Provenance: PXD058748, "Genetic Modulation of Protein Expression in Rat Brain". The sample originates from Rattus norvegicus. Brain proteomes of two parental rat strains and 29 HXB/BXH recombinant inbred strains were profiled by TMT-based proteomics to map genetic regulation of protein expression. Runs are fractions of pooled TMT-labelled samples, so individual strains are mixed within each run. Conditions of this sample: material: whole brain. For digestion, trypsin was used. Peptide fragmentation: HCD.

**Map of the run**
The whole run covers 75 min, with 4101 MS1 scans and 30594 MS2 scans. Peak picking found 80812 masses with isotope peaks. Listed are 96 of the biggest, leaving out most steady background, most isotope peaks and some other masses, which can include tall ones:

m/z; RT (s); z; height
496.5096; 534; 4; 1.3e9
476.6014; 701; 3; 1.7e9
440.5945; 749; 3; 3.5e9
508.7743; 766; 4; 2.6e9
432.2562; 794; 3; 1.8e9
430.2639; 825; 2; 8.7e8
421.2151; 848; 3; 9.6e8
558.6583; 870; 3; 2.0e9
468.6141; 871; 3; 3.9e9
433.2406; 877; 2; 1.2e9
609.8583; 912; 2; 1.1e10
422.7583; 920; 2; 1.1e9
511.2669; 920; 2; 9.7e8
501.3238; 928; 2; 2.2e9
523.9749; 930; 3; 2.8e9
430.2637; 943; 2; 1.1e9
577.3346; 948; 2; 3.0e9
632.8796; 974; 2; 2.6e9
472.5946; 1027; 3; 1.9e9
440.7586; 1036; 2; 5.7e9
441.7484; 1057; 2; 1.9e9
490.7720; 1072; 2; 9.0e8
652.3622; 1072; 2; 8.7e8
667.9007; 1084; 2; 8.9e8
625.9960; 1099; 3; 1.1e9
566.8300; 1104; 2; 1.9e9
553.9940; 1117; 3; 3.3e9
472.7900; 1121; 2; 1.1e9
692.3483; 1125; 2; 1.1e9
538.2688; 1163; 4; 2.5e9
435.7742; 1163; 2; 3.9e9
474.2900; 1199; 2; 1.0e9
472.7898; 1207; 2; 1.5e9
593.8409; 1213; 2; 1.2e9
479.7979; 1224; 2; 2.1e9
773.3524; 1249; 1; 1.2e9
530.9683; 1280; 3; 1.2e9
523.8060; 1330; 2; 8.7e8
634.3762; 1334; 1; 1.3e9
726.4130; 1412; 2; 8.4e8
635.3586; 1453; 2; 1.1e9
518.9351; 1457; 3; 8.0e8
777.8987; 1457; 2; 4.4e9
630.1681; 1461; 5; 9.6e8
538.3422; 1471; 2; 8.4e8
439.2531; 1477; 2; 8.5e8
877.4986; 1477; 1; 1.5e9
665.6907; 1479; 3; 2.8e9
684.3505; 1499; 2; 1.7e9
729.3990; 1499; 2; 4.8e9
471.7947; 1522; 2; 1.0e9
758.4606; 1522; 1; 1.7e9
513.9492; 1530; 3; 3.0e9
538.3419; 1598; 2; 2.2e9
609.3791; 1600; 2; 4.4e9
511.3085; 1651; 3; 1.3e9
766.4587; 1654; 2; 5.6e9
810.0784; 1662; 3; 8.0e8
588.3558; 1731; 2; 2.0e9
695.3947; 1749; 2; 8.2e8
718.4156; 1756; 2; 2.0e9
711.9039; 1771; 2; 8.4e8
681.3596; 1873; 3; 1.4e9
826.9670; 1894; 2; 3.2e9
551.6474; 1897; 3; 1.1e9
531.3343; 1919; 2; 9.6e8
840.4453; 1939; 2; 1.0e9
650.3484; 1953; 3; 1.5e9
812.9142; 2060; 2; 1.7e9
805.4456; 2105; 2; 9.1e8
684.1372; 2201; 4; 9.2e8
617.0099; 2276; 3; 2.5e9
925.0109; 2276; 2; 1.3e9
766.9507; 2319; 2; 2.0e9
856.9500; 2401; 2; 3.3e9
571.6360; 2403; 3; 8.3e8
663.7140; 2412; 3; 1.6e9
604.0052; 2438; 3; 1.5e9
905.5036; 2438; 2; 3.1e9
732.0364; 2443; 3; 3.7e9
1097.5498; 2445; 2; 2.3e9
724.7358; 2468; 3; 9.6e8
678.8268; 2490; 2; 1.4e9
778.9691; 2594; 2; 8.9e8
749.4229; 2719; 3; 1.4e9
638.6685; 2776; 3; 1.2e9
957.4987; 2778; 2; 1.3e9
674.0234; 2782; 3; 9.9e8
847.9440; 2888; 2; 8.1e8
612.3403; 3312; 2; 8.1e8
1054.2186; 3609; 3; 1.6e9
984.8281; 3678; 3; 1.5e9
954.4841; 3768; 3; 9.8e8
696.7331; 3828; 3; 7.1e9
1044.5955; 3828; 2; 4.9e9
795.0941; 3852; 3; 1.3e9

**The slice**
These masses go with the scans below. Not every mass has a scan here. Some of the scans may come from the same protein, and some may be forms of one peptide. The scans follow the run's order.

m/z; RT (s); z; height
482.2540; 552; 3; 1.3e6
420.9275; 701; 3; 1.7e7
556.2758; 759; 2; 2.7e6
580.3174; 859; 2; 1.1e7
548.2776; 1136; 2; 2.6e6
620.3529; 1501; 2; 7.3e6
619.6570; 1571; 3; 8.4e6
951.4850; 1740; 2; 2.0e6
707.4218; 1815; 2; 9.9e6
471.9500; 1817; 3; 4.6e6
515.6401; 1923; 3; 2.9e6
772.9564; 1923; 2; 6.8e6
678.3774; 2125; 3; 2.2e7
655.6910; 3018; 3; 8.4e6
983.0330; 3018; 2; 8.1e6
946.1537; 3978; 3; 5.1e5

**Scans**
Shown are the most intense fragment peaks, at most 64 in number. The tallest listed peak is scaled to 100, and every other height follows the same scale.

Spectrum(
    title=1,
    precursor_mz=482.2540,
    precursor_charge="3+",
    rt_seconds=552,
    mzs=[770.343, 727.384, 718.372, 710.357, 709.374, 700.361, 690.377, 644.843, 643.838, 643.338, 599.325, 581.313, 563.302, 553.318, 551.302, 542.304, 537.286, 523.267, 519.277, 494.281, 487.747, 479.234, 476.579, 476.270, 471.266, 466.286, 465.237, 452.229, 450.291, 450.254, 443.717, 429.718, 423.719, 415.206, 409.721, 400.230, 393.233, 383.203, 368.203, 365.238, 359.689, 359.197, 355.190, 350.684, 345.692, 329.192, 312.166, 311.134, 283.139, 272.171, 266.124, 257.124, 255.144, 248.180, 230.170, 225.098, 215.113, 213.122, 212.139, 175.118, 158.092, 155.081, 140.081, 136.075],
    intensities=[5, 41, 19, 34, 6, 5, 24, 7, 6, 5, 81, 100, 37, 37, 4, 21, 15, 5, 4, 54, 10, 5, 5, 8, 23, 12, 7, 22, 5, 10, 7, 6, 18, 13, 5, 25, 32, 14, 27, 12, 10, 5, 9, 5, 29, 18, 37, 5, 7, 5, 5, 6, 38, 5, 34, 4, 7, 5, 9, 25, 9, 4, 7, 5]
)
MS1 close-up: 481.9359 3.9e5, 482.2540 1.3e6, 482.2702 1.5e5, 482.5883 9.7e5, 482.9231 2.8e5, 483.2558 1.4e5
Ion assignments: 175.118 y1, 272.171 y2, 329.192 y3, 400.230 y4, 471.266 y5, 542.304 y6, 599.325 y7, 727.384 y8, 393.233 b1, 494.281 b2, 581.313 b3, 718.372 b4, 359.689 b4^2+, 423.719 b5^2+, 452.229 b6^2+, 487.747 b7^2+, 523.267 b8^2+, 158.092 y1-17, 255.144 y2-17, 312.166 y3-17, 383.203 y4-17, 710.357 y8-17, 476.270 b2-18, 563.302 b3-18, 700.361 b4-18, 350.684 b4-18^2+, 415.206 b5-17^2+, 443.717 b6-17^2+, 479.234 b7-17^2+, 365.238 a1, 466.286 a2, 553.318 a3, 690.377 a4, 476.579 precursor-17^3+, 155.081 internal GP, 225.098 internal SH, 257.124 internal QGA, 266.124 internal HQ, 136.075 imm. Y, 230.170 whole tag
Matches: {"(+229.16)-YTSHQGAAAGPR": 0.99}
From: R3H domain and coiled-coil containing 1 (R3hcc1, F1LZB0)

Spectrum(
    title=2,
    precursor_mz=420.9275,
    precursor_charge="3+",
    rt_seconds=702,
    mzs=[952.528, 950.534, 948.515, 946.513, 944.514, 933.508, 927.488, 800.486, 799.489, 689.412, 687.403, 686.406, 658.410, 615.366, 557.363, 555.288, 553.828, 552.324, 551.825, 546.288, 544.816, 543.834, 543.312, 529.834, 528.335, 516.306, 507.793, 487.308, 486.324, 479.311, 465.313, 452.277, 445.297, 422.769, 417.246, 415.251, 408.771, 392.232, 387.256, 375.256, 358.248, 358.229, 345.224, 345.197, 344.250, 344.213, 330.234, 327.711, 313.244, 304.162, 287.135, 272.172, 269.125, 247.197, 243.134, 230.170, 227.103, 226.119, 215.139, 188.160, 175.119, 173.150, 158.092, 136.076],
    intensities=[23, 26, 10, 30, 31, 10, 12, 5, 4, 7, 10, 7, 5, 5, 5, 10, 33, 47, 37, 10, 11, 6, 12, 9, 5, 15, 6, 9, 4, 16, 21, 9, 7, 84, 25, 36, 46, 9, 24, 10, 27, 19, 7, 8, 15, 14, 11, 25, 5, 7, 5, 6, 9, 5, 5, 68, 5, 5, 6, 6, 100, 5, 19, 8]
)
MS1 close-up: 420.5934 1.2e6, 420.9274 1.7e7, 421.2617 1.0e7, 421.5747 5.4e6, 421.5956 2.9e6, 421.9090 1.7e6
Ion assignments: 175.119 y1, 304.162 y2, 417.246 y3, 546.288 y4, 452.277 y5^2+, 358.229 b2, 358.248 b3^2+, 422.769 b4^2+, 479.311 b5^2+, 543.834 b6^2+, 158.092 y1-17, 287.135 y2-17, 330.234 a2, 415.251 precursor-17^3+, 230.170 whole tag
Matches: {"(+229.16)-AGK(+229.16)ELER": 0.95}
From: Vesicle-associated membrane protein 5 (Vamp5, Q9Z2J5)

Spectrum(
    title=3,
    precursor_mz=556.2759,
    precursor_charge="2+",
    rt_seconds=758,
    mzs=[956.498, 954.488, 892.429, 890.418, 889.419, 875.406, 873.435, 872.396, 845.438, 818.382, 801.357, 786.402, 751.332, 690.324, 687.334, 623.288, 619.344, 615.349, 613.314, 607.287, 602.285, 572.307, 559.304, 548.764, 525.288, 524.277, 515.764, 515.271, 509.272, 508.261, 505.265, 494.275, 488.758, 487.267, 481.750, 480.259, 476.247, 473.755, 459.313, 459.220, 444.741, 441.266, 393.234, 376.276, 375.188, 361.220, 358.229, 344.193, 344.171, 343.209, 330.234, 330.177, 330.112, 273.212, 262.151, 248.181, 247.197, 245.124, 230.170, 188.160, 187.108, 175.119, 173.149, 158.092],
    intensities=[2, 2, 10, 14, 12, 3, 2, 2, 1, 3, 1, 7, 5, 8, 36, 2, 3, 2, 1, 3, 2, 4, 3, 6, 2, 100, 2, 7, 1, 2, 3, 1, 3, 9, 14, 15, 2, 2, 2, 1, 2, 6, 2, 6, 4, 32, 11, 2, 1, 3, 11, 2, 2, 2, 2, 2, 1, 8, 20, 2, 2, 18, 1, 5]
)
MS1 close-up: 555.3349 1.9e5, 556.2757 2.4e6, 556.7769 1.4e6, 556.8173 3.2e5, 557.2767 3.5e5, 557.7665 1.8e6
Ion assignments: 175.119 y1, 262.151 y2, 361.220 y3, 476.247 y4, 607.287 y5, 358.229 b1, 505.265 b2, 751.332 b4, 158.092 y1-17, 245.124 y2-17, 343.209 y3-18, 344.193 y3-17, 459.220 y4-17, 690.324 y6-64, 441.266 b2-64, 572.307 b3-64, 687.334 b4-64, 786.402 b5-64, 873.435 b6-64, 330.234 a1, 524.277 precursor-64^2+, 230.170 whole tag
Matches: {"(+229.16)-QM(+15.99)MDVSR": 0.98}
From: MIA SH3 domain ER export factor 3 (Mia3, A0ABK0LMS4)

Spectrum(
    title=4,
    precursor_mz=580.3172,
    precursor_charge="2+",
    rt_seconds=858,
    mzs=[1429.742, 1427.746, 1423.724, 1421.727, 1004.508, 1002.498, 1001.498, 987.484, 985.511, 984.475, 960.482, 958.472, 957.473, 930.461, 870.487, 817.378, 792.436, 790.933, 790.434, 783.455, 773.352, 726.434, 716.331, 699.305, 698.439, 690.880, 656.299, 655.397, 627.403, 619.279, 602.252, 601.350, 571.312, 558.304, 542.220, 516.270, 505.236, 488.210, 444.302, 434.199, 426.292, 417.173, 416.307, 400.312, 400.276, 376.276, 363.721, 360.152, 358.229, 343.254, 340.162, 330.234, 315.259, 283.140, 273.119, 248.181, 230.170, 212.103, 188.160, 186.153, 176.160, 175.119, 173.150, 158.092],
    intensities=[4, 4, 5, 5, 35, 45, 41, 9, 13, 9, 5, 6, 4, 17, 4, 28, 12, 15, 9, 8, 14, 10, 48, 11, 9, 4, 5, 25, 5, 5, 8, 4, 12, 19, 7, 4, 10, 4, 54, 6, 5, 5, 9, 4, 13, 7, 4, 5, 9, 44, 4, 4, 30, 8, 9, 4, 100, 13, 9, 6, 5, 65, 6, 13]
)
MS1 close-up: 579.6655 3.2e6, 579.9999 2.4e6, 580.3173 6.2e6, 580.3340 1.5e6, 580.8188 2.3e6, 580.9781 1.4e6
Ion assignments: 175.119 y1, 434.199 y4, 505.236 y5, 619.279 y6, 716.331 y7, 817.378 y8, 343.254 b1, 444.302 b2, 655.397 b4, 726.434 b5, 783.455 b6, 870.487 b7, 985.511 b8, 158.092 y1-17, 273.119 y2-17, 360.152 y3-17, 417.173 y4-17, 488.210 y5-17, 602.252 y6-17, 699.305 y7-17, 426.292 b2-18, 315.259 a1, 416.307 a2, 627.403 a4, 698.439 a5, 571.312 precursor-18^2+, 212.103 internal PN, 283.140 internal PNA, 340.162 internal PNAG, 542.220 internal PNAGSD, 230.170 whole tag
Matches: {"(+229.16)-LTPNAGSDR": 0.99}
From: E3 SUMO-protein ligase RanBP2 (Ranbp2, A0A8I5YC36)

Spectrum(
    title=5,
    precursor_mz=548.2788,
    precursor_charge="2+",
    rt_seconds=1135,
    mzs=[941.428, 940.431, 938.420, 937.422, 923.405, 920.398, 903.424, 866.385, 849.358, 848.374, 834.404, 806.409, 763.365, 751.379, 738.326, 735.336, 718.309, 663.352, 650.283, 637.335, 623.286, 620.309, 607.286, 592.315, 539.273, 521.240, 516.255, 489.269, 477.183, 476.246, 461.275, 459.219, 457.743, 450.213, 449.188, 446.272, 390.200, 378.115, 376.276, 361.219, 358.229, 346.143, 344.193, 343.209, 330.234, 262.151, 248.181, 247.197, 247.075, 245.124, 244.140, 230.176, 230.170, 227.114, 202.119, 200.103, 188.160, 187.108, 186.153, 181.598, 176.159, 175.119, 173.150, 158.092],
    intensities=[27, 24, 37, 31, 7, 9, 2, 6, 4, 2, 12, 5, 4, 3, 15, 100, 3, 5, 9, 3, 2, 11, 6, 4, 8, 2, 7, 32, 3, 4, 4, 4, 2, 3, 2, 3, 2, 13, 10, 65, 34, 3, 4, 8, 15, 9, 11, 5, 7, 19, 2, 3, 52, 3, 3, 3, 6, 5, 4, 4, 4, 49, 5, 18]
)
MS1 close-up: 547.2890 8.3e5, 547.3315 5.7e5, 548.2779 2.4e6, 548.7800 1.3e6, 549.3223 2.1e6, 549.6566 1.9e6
Compared with scan 3, this peptide measures about 15.99 Da lighter. The peaks in common include scan 3's b1, y1, y2, y3, y4 and y5. Moved by the same mass: that scan's b2 to 489.269, b4 to 735.336.
Ion assignments: 175.119 y1, 262.151 y2, 361.219 y3, 476.246 y4, 607.286 y5, 738.326 y6, 358.229 b1, 489.269 b2, 620.309 b3, 735.336 b4, 834.404 b5, 158.092 y1-17, 244.140 y2-18, 245.124 y2-17, 343.209 y3-18, 344.193 y3-17, 459.219 y4-17, 718.309 b4-17, 903.424 b6-18, 330.234 a1, 461.275 a2, 592.315 a3, 806.409 a5, 539.273 precursor-18^2+, 187.108 internal VS, 247.075 internal MD, 346.143 internal MDV, 378.115 internal MMD, 477.183 internal MMDV, 230.170 whole tag
Matches: {"(+229.16)-QMMDVSR": 0.99}
From: MIA SH3 domain ER export factor 3 (Mia3, A0ABK0LMS4)

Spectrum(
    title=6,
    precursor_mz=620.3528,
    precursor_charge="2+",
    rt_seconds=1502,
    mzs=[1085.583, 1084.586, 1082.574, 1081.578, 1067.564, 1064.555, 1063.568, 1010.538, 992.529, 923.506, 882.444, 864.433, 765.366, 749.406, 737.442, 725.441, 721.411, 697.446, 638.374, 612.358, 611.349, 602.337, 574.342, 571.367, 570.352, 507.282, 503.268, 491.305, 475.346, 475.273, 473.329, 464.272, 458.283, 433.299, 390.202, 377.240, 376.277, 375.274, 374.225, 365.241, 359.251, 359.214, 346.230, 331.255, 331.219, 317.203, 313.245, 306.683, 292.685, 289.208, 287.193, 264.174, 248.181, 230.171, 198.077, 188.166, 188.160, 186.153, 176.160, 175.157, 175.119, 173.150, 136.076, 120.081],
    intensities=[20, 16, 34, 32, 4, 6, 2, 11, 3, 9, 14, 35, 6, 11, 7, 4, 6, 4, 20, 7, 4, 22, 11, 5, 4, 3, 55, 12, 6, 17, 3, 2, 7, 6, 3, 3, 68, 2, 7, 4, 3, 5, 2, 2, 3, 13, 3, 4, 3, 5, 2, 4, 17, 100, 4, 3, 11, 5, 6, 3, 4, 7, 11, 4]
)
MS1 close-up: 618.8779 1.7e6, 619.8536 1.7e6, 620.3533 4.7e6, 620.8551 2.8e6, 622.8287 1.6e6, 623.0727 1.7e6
Ion assignments: 376.277 y1, 491.305 y2, 638.374 y3, 737.442 y4, 923.506 y6, 317.203 b1, 374.225 b2, 503.268 b3, 602.337 b4, 749.406 b5, 864.433 b6, 359.251 y1-17, 289.208 a1, 346.230 a2, 475.273 a3, 574.342 a4, 721.411 a5, 611.349 precursor-18^2+, 120.081 imm. F, 230.171 whole tag
Matches: {"(+229.16)-SGEVFDK(+229.16)": 0.99}
From: Disheveled-associated activator of morphogenesis 1 (Daam1, A0A8I6GM04)

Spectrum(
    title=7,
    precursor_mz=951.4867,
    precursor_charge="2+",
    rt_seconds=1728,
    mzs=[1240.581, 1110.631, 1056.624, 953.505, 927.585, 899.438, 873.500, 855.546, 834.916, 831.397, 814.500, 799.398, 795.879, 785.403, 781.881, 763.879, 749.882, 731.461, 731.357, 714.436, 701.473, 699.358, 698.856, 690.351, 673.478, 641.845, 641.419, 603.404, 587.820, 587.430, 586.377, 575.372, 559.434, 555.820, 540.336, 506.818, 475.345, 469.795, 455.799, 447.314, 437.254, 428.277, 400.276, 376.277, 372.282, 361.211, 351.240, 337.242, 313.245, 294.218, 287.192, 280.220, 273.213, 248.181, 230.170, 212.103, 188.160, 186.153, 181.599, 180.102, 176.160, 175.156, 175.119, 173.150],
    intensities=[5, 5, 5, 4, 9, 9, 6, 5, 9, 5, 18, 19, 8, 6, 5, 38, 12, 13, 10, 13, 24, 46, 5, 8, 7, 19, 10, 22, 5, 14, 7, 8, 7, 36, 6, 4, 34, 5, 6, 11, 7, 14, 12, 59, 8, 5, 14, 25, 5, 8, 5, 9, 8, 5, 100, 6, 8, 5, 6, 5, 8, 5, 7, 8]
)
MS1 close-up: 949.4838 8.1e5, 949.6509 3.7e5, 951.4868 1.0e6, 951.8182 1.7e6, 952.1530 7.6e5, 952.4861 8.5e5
Ion assignments: 376.277 y1, 447.314 y2, 699.358 y11^2+, 361.211 b1, 690.351 b5, 230.170 whole tag
Matches: {"(+229.16)-MSGGQSGYELSEAK(+229.16)": 0.90}
From: WW and C2 domain containing 2 (Wwc2, D4AEJ5)

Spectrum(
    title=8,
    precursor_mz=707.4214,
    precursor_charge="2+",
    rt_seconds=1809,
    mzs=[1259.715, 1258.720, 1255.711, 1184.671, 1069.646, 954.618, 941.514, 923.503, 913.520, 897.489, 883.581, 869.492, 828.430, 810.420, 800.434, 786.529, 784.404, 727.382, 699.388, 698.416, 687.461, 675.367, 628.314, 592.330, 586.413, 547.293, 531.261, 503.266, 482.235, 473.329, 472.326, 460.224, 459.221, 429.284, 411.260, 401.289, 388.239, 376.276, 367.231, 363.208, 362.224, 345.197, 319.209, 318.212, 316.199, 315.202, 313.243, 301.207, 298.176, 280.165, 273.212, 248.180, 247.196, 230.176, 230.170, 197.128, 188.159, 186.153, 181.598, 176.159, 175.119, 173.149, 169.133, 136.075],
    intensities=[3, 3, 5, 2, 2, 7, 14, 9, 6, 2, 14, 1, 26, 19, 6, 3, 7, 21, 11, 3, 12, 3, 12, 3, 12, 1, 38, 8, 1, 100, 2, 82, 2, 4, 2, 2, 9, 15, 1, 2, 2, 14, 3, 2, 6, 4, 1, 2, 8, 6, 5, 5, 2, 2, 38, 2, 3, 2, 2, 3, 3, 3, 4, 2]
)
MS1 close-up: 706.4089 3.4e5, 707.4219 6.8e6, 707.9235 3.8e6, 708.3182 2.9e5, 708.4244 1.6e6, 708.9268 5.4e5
Ion assignments: 376.276 y1, 473.329 y2, 586.413 y3, 687.461 y4, 786.529 y5, 883.581 y6, 954.618 y7, 1069.646 y8, 345.197 b1, 460.224 b2, 531.261 b3, 628.314 b4, 727.382 b5, 828.430 b6, 941.514 b7, 810.420 b6-18, 923.503 b7-18, 503.266 a3, 699.388 a5, 800.434 a6, 913.520 a7, 698.416 precursor-18^2+, 169.133 internal PV-28, 197.128 internal PV, 280.165 internal PVT-18, 298.176 internal PVT, 411.260 internal PVTL, 230.170 whole tag
Matches: {"(+229.16)-DDAPVTLPK(+229.16)": 0.99}
From: Amyloid beta precursor like protein 1 (Aplp1, A6J9X4)

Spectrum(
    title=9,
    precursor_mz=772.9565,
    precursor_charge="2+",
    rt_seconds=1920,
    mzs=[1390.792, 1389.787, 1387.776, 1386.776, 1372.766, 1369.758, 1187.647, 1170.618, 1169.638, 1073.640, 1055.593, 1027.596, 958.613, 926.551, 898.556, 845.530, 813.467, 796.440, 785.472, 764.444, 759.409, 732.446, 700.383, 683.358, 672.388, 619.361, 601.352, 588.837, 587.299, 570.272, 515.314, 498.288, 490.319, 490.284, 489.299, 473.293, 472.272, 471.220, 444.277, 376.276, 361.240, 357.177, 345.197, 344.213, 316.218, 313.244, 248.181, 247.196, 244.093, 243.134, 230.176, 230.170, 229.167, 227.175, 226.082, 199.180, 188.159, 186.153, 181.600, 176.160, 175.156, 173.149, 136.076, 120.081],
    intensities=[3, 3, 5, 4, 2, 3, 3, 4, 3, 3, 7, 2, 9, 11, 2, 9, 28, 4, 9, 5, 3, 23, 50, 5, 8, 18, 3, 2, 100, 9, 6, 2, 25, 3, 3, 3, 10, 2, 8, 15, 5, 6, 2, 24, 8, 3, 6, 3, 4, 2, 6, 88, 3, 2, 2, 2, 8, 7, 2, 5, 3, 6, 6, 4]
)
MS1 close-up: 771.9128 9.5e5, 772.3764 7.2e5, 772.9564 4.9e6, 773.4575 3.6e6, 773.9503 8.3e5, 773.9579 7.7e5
Ion assignments: 376.276 y1, 490.319 y2, 619.361 y3, 732.446 y4, 845.530 y5, 958.613 y6, 1073.640 y7, 601.352 y8^2+, 344.213 b1, 472.272 b2, 587.299 b3, 700.383 b4, 813.467 b5, 926.551 b6, 1055.593 b7, 1169.638 b8, 473.293 y2-17, 570.272 b3-17, 683.358 b4-17, 796.440 b5-17, 316.218 a1, 444.277 a2, 672.388 a4, 785.472 a5, 898.556 a6, 1027.596 a7, 764.444 precursor-17^2+, 199.180 internal LI-28, 227.175 internal LI, 243.134 internal LE, 244.093 internal QD, 357.177 internal QDL, 230.170 whole tag
Matches: {"(+229.16)-NQDLILENK(+229.16)": 0.99}
From: MIA SH3 domain ER export factor 3 (Mia3, A0ABK0LMS4)

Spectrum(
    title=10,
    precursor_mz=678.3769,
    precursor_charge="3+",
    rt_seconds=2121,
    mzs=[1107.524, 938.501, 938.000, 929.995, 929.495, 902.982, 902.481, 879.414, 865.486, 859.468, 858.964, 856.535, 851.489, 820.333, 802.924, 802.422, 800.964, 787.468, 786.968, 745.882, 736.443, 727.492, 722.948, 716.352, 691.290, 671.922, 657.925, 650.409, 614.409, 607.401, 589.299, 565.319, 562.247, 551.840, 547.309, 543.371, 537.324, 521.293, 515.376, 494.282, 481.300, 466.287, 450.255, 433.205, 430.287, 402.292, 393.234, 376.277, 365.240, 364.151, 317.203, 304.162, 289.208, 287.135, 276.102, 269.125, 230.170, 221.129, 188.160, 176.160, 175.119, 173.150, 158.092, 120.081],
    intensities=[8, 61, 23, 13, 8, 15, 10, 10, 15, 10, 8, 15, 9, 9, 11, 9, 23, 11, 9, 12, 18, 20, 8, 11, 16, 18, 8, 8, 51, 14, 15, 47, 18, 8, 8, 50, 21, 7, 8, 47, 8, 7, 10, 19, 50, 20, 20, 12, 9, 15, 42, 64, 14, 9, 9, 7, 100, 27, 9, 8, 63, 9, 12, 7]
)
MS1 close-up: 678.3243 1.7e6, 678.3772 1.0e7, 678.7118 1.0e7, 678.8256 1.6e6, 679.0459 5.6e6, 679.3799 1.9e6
Ion assignments: 175.119 y1, 304.162 y2, 433.205 y3, 562.247 y4, 691.290 y5, 820.333 y6, 589.299 y7^2+, 745.882 y10^2+, 802.422 y11^2+, 858.964 y12^2+, 317.203 b1, 430.287 b2, 543.371 b3, 614.409 b4, 727.492 b5, 856.535 b6, 607.401 b7^2+, 671.922 b8^2+, 736.443 b9^2+, 800.964 b10^2+, 865.486 b11^2+, 158.092 y1-17, 287.135 y2-17, 289.208 a1, 402.292 a2, 515.376 a3, 230.170 whole tag, 802.924 y11^2+ iso1, 859.468 y12^2+ iso1
Matches: {"(+229.16)-SLLALEK(+229.16)EEEEER": 0.99}
From: Disheveled-associated activator of morphogenesis 1 (Daam1, A0A8I6GM04)

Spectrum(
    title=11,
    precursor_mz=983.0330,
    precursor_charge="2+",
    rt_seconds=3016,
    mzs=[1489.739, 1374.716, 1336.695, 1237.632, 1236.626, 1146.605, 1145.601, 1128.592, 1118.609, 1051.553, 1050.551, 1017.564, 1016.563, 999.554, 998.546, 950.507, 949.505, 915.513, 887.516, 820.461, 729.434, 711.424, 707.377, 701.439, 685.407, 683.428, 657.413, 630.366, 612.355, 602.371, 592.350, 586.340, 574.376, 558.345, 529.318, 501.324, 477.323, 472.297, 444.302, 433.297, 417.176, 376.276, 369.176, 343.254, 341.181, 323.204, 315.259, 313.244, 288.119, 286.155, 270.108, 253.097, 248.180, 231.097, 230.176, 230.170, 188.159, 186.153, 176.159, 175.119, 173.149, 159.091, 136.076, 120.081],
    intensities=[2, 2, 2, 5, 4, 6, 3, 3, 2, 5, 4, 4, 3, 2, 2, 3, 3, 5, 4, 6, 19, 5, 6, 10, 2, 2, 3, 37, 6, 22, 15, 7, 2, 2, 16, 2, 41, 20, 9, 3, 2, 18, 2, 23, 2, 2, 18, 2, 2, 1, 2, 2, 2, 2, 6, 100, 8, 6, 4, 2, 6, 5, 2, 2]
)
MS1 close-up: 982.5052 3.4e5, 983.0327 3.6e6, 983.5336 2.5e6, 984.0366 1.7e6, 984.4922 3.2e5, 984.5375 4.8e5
Ion assignments: 376.276 y1, 477.323 y2, 592.350 y3, 707.377 y4, 820.461 y5, 949.505 y6, 1050.551 y7, 1236.626 y8, 343.254 b1, 472.297 b2, 529.318 b3, 630.366 b4, 729.434 b5, 915.513 b6, 1016.563 b7, 1145.601 b8, 612.355 b4-18, 711.424 b5-18, 998.546 b7-18, 315.259 a1, 444.302 a2, 501.324 a3, 602.371 a4, 701.439 a5, 887.516 a6, 231.097 internal TE, 270.108 internal EGT-18, 286.155 internal VW, 288.119 internal EGT, 417.176 internal WTE, 159.091 imm. W, 230.170 whole tag, 950.507 y6 iso1, 999.554 b7-18 iso1, 1051.553 y7 iso1, 1237.632 y8 iso1
Matches: {"(+229.16)-LEGTVWTEIDDTK(+229.16)": 0.99}
From: Disheveled-associated activator of morphogenesis 1 (Daam1, A0A8I6GM04)

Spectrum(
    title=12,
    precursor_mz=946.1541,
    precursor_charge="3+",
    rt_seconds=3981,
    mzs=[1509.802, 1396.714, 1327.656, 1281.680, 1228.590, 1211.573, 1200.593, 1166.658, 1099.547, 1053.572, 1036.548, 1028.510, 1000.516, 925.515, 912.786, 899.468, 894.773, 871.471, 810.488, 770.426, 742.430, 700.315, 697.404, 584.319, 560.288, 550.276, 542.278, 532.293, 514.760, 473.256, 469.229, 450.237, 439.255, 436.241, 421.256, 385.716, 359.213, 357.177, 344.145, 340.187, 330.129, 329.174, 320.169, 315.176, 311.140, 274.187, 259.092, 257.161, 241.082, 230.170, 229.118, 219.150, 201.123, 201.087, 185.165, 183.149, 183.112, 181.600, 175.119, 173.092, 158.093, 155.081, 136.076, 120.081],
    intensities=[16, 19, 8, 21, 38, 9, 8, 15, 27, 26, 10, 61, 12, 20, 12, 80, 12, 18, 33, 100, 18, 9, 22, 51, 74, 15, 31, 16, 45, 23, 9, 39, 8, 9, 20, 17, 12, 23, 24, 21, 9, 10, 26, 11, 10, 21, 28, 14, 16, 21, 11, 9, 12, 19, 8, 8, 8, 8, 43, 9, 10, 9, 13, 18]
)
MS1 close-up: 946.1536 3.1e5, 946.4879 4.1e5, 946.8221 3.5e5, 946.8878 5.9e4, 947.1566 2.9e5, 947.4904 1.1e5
Ion assignments: 175.119 y1, 274.187 y2, 421.256 y3, 584.319 y4, 697.404 y5, 810.488 y6, 925.515 y7, 1053.572 y8, 1166.658 y9, 1281.680 y10, 1396.714 y11, 1509.802 y12, 359.213 b1, 473.256 b2, 560.288 b3, 770.426 b5, 899.468 b6, 1028.510 b7, 1099.547 b8, 1228.590 b9, 1327.656 b10, 158.093 y1-17, 257.161 y2-17, 1036.548 y8-17, 542.278 b3-18, 1211.573 b9-17, 532.293 a3, 742.430 a5, 871.471 a6, 1000.516 a7, 1200.593 a9, 173.092 internal EA-28, 201.087 internal EA, 201.123 internal EV-28, 229.118 internal EV, 241.082 internal EE-18, 259.092 internal EE, 311.140 internal YF, 330.129 internal EEA, 340.187 internal PLE, 344.145 internal LDD, 357.177 internal DIQ, 469.229 internal PLEE, 120.081 imm. F, 136.076 imm. Y, 230.170 whole tag
Matches: {"(+229.16)-ENSPLEEAEVLDDIQDLIYFVR": 0.99}
From: MIA SH3 domain ER export factor 3 (Mia3, A0ABK0LMS4)

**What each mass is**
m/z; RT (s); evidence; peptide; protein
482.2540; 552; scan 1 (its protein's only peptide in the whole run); (+229.16)-YTSHQGAAAGPR; R3hcc1 (rests on one peptide)
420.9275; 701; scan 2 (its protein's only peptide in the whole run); (+229.16)-AGK(+229.16)ELER; Vamp5 (rests on one peptide)
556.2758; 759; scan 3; (+229.16)-QM(+15.99)MDVSR; Mia3
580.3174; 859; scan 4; (+229.16)-LTPNAGSDR; Ranbp2
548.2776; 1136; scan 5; (+229.16)-QMMDVSR; Mia3
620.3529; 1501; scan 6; (+229.16)-SGEVFDK(+229.16); Daam1
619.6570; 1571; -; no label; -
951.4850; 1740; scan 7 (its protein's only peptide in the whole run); (+229.16)-MSGGQSGYELSEAK(+229.16); Wwc2 (rests on one peptide)
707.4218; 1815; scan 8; (+229.16)-DDAPVTLPK(+229.16); Aplp1
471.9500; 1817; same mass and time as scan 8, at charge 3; (+229.16)-DDAPVTLPK(+229.16); Aplp1
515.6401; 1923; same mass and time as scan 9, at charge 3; (+229.16)-NQDLILENK(+229.16); Mia3
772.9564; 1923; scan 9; (+229.16)-NQDLILENK(+229.16); Mia3
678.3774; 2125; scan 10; (+229.16)-SLLALEK(+229.16)EEEEER; Daam1
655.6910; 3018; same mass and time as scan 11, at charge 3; (+229.16)-LEGTVWTEIDDTK(+229.16); Daam1
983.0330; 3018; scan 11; (+229.16)-LEGTVWTEIDDTK(+229.16); Daam1
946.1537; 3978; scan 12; (+229.16)-ENSPLEEAEVLDDIQDLIYFVR; Mia3

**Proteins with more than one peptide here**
- Scans 3, 5, 9 and 12: 3 peptides of MIA SH3 domain ER export factor 3 (Mia3, A0ABK0LMS4). These scans cover residues 996-1017, 1366-1374 and 1519-1525 of its 1968 residues.
- Scans 6, 10 and 11: 3 peptides of Disheveled-associated activator of morphogenesis 1 (Daam1, A0A8I6GM04). These scans cover residues 118-130, 623-635 and 1042-1048 of its 1078 residues.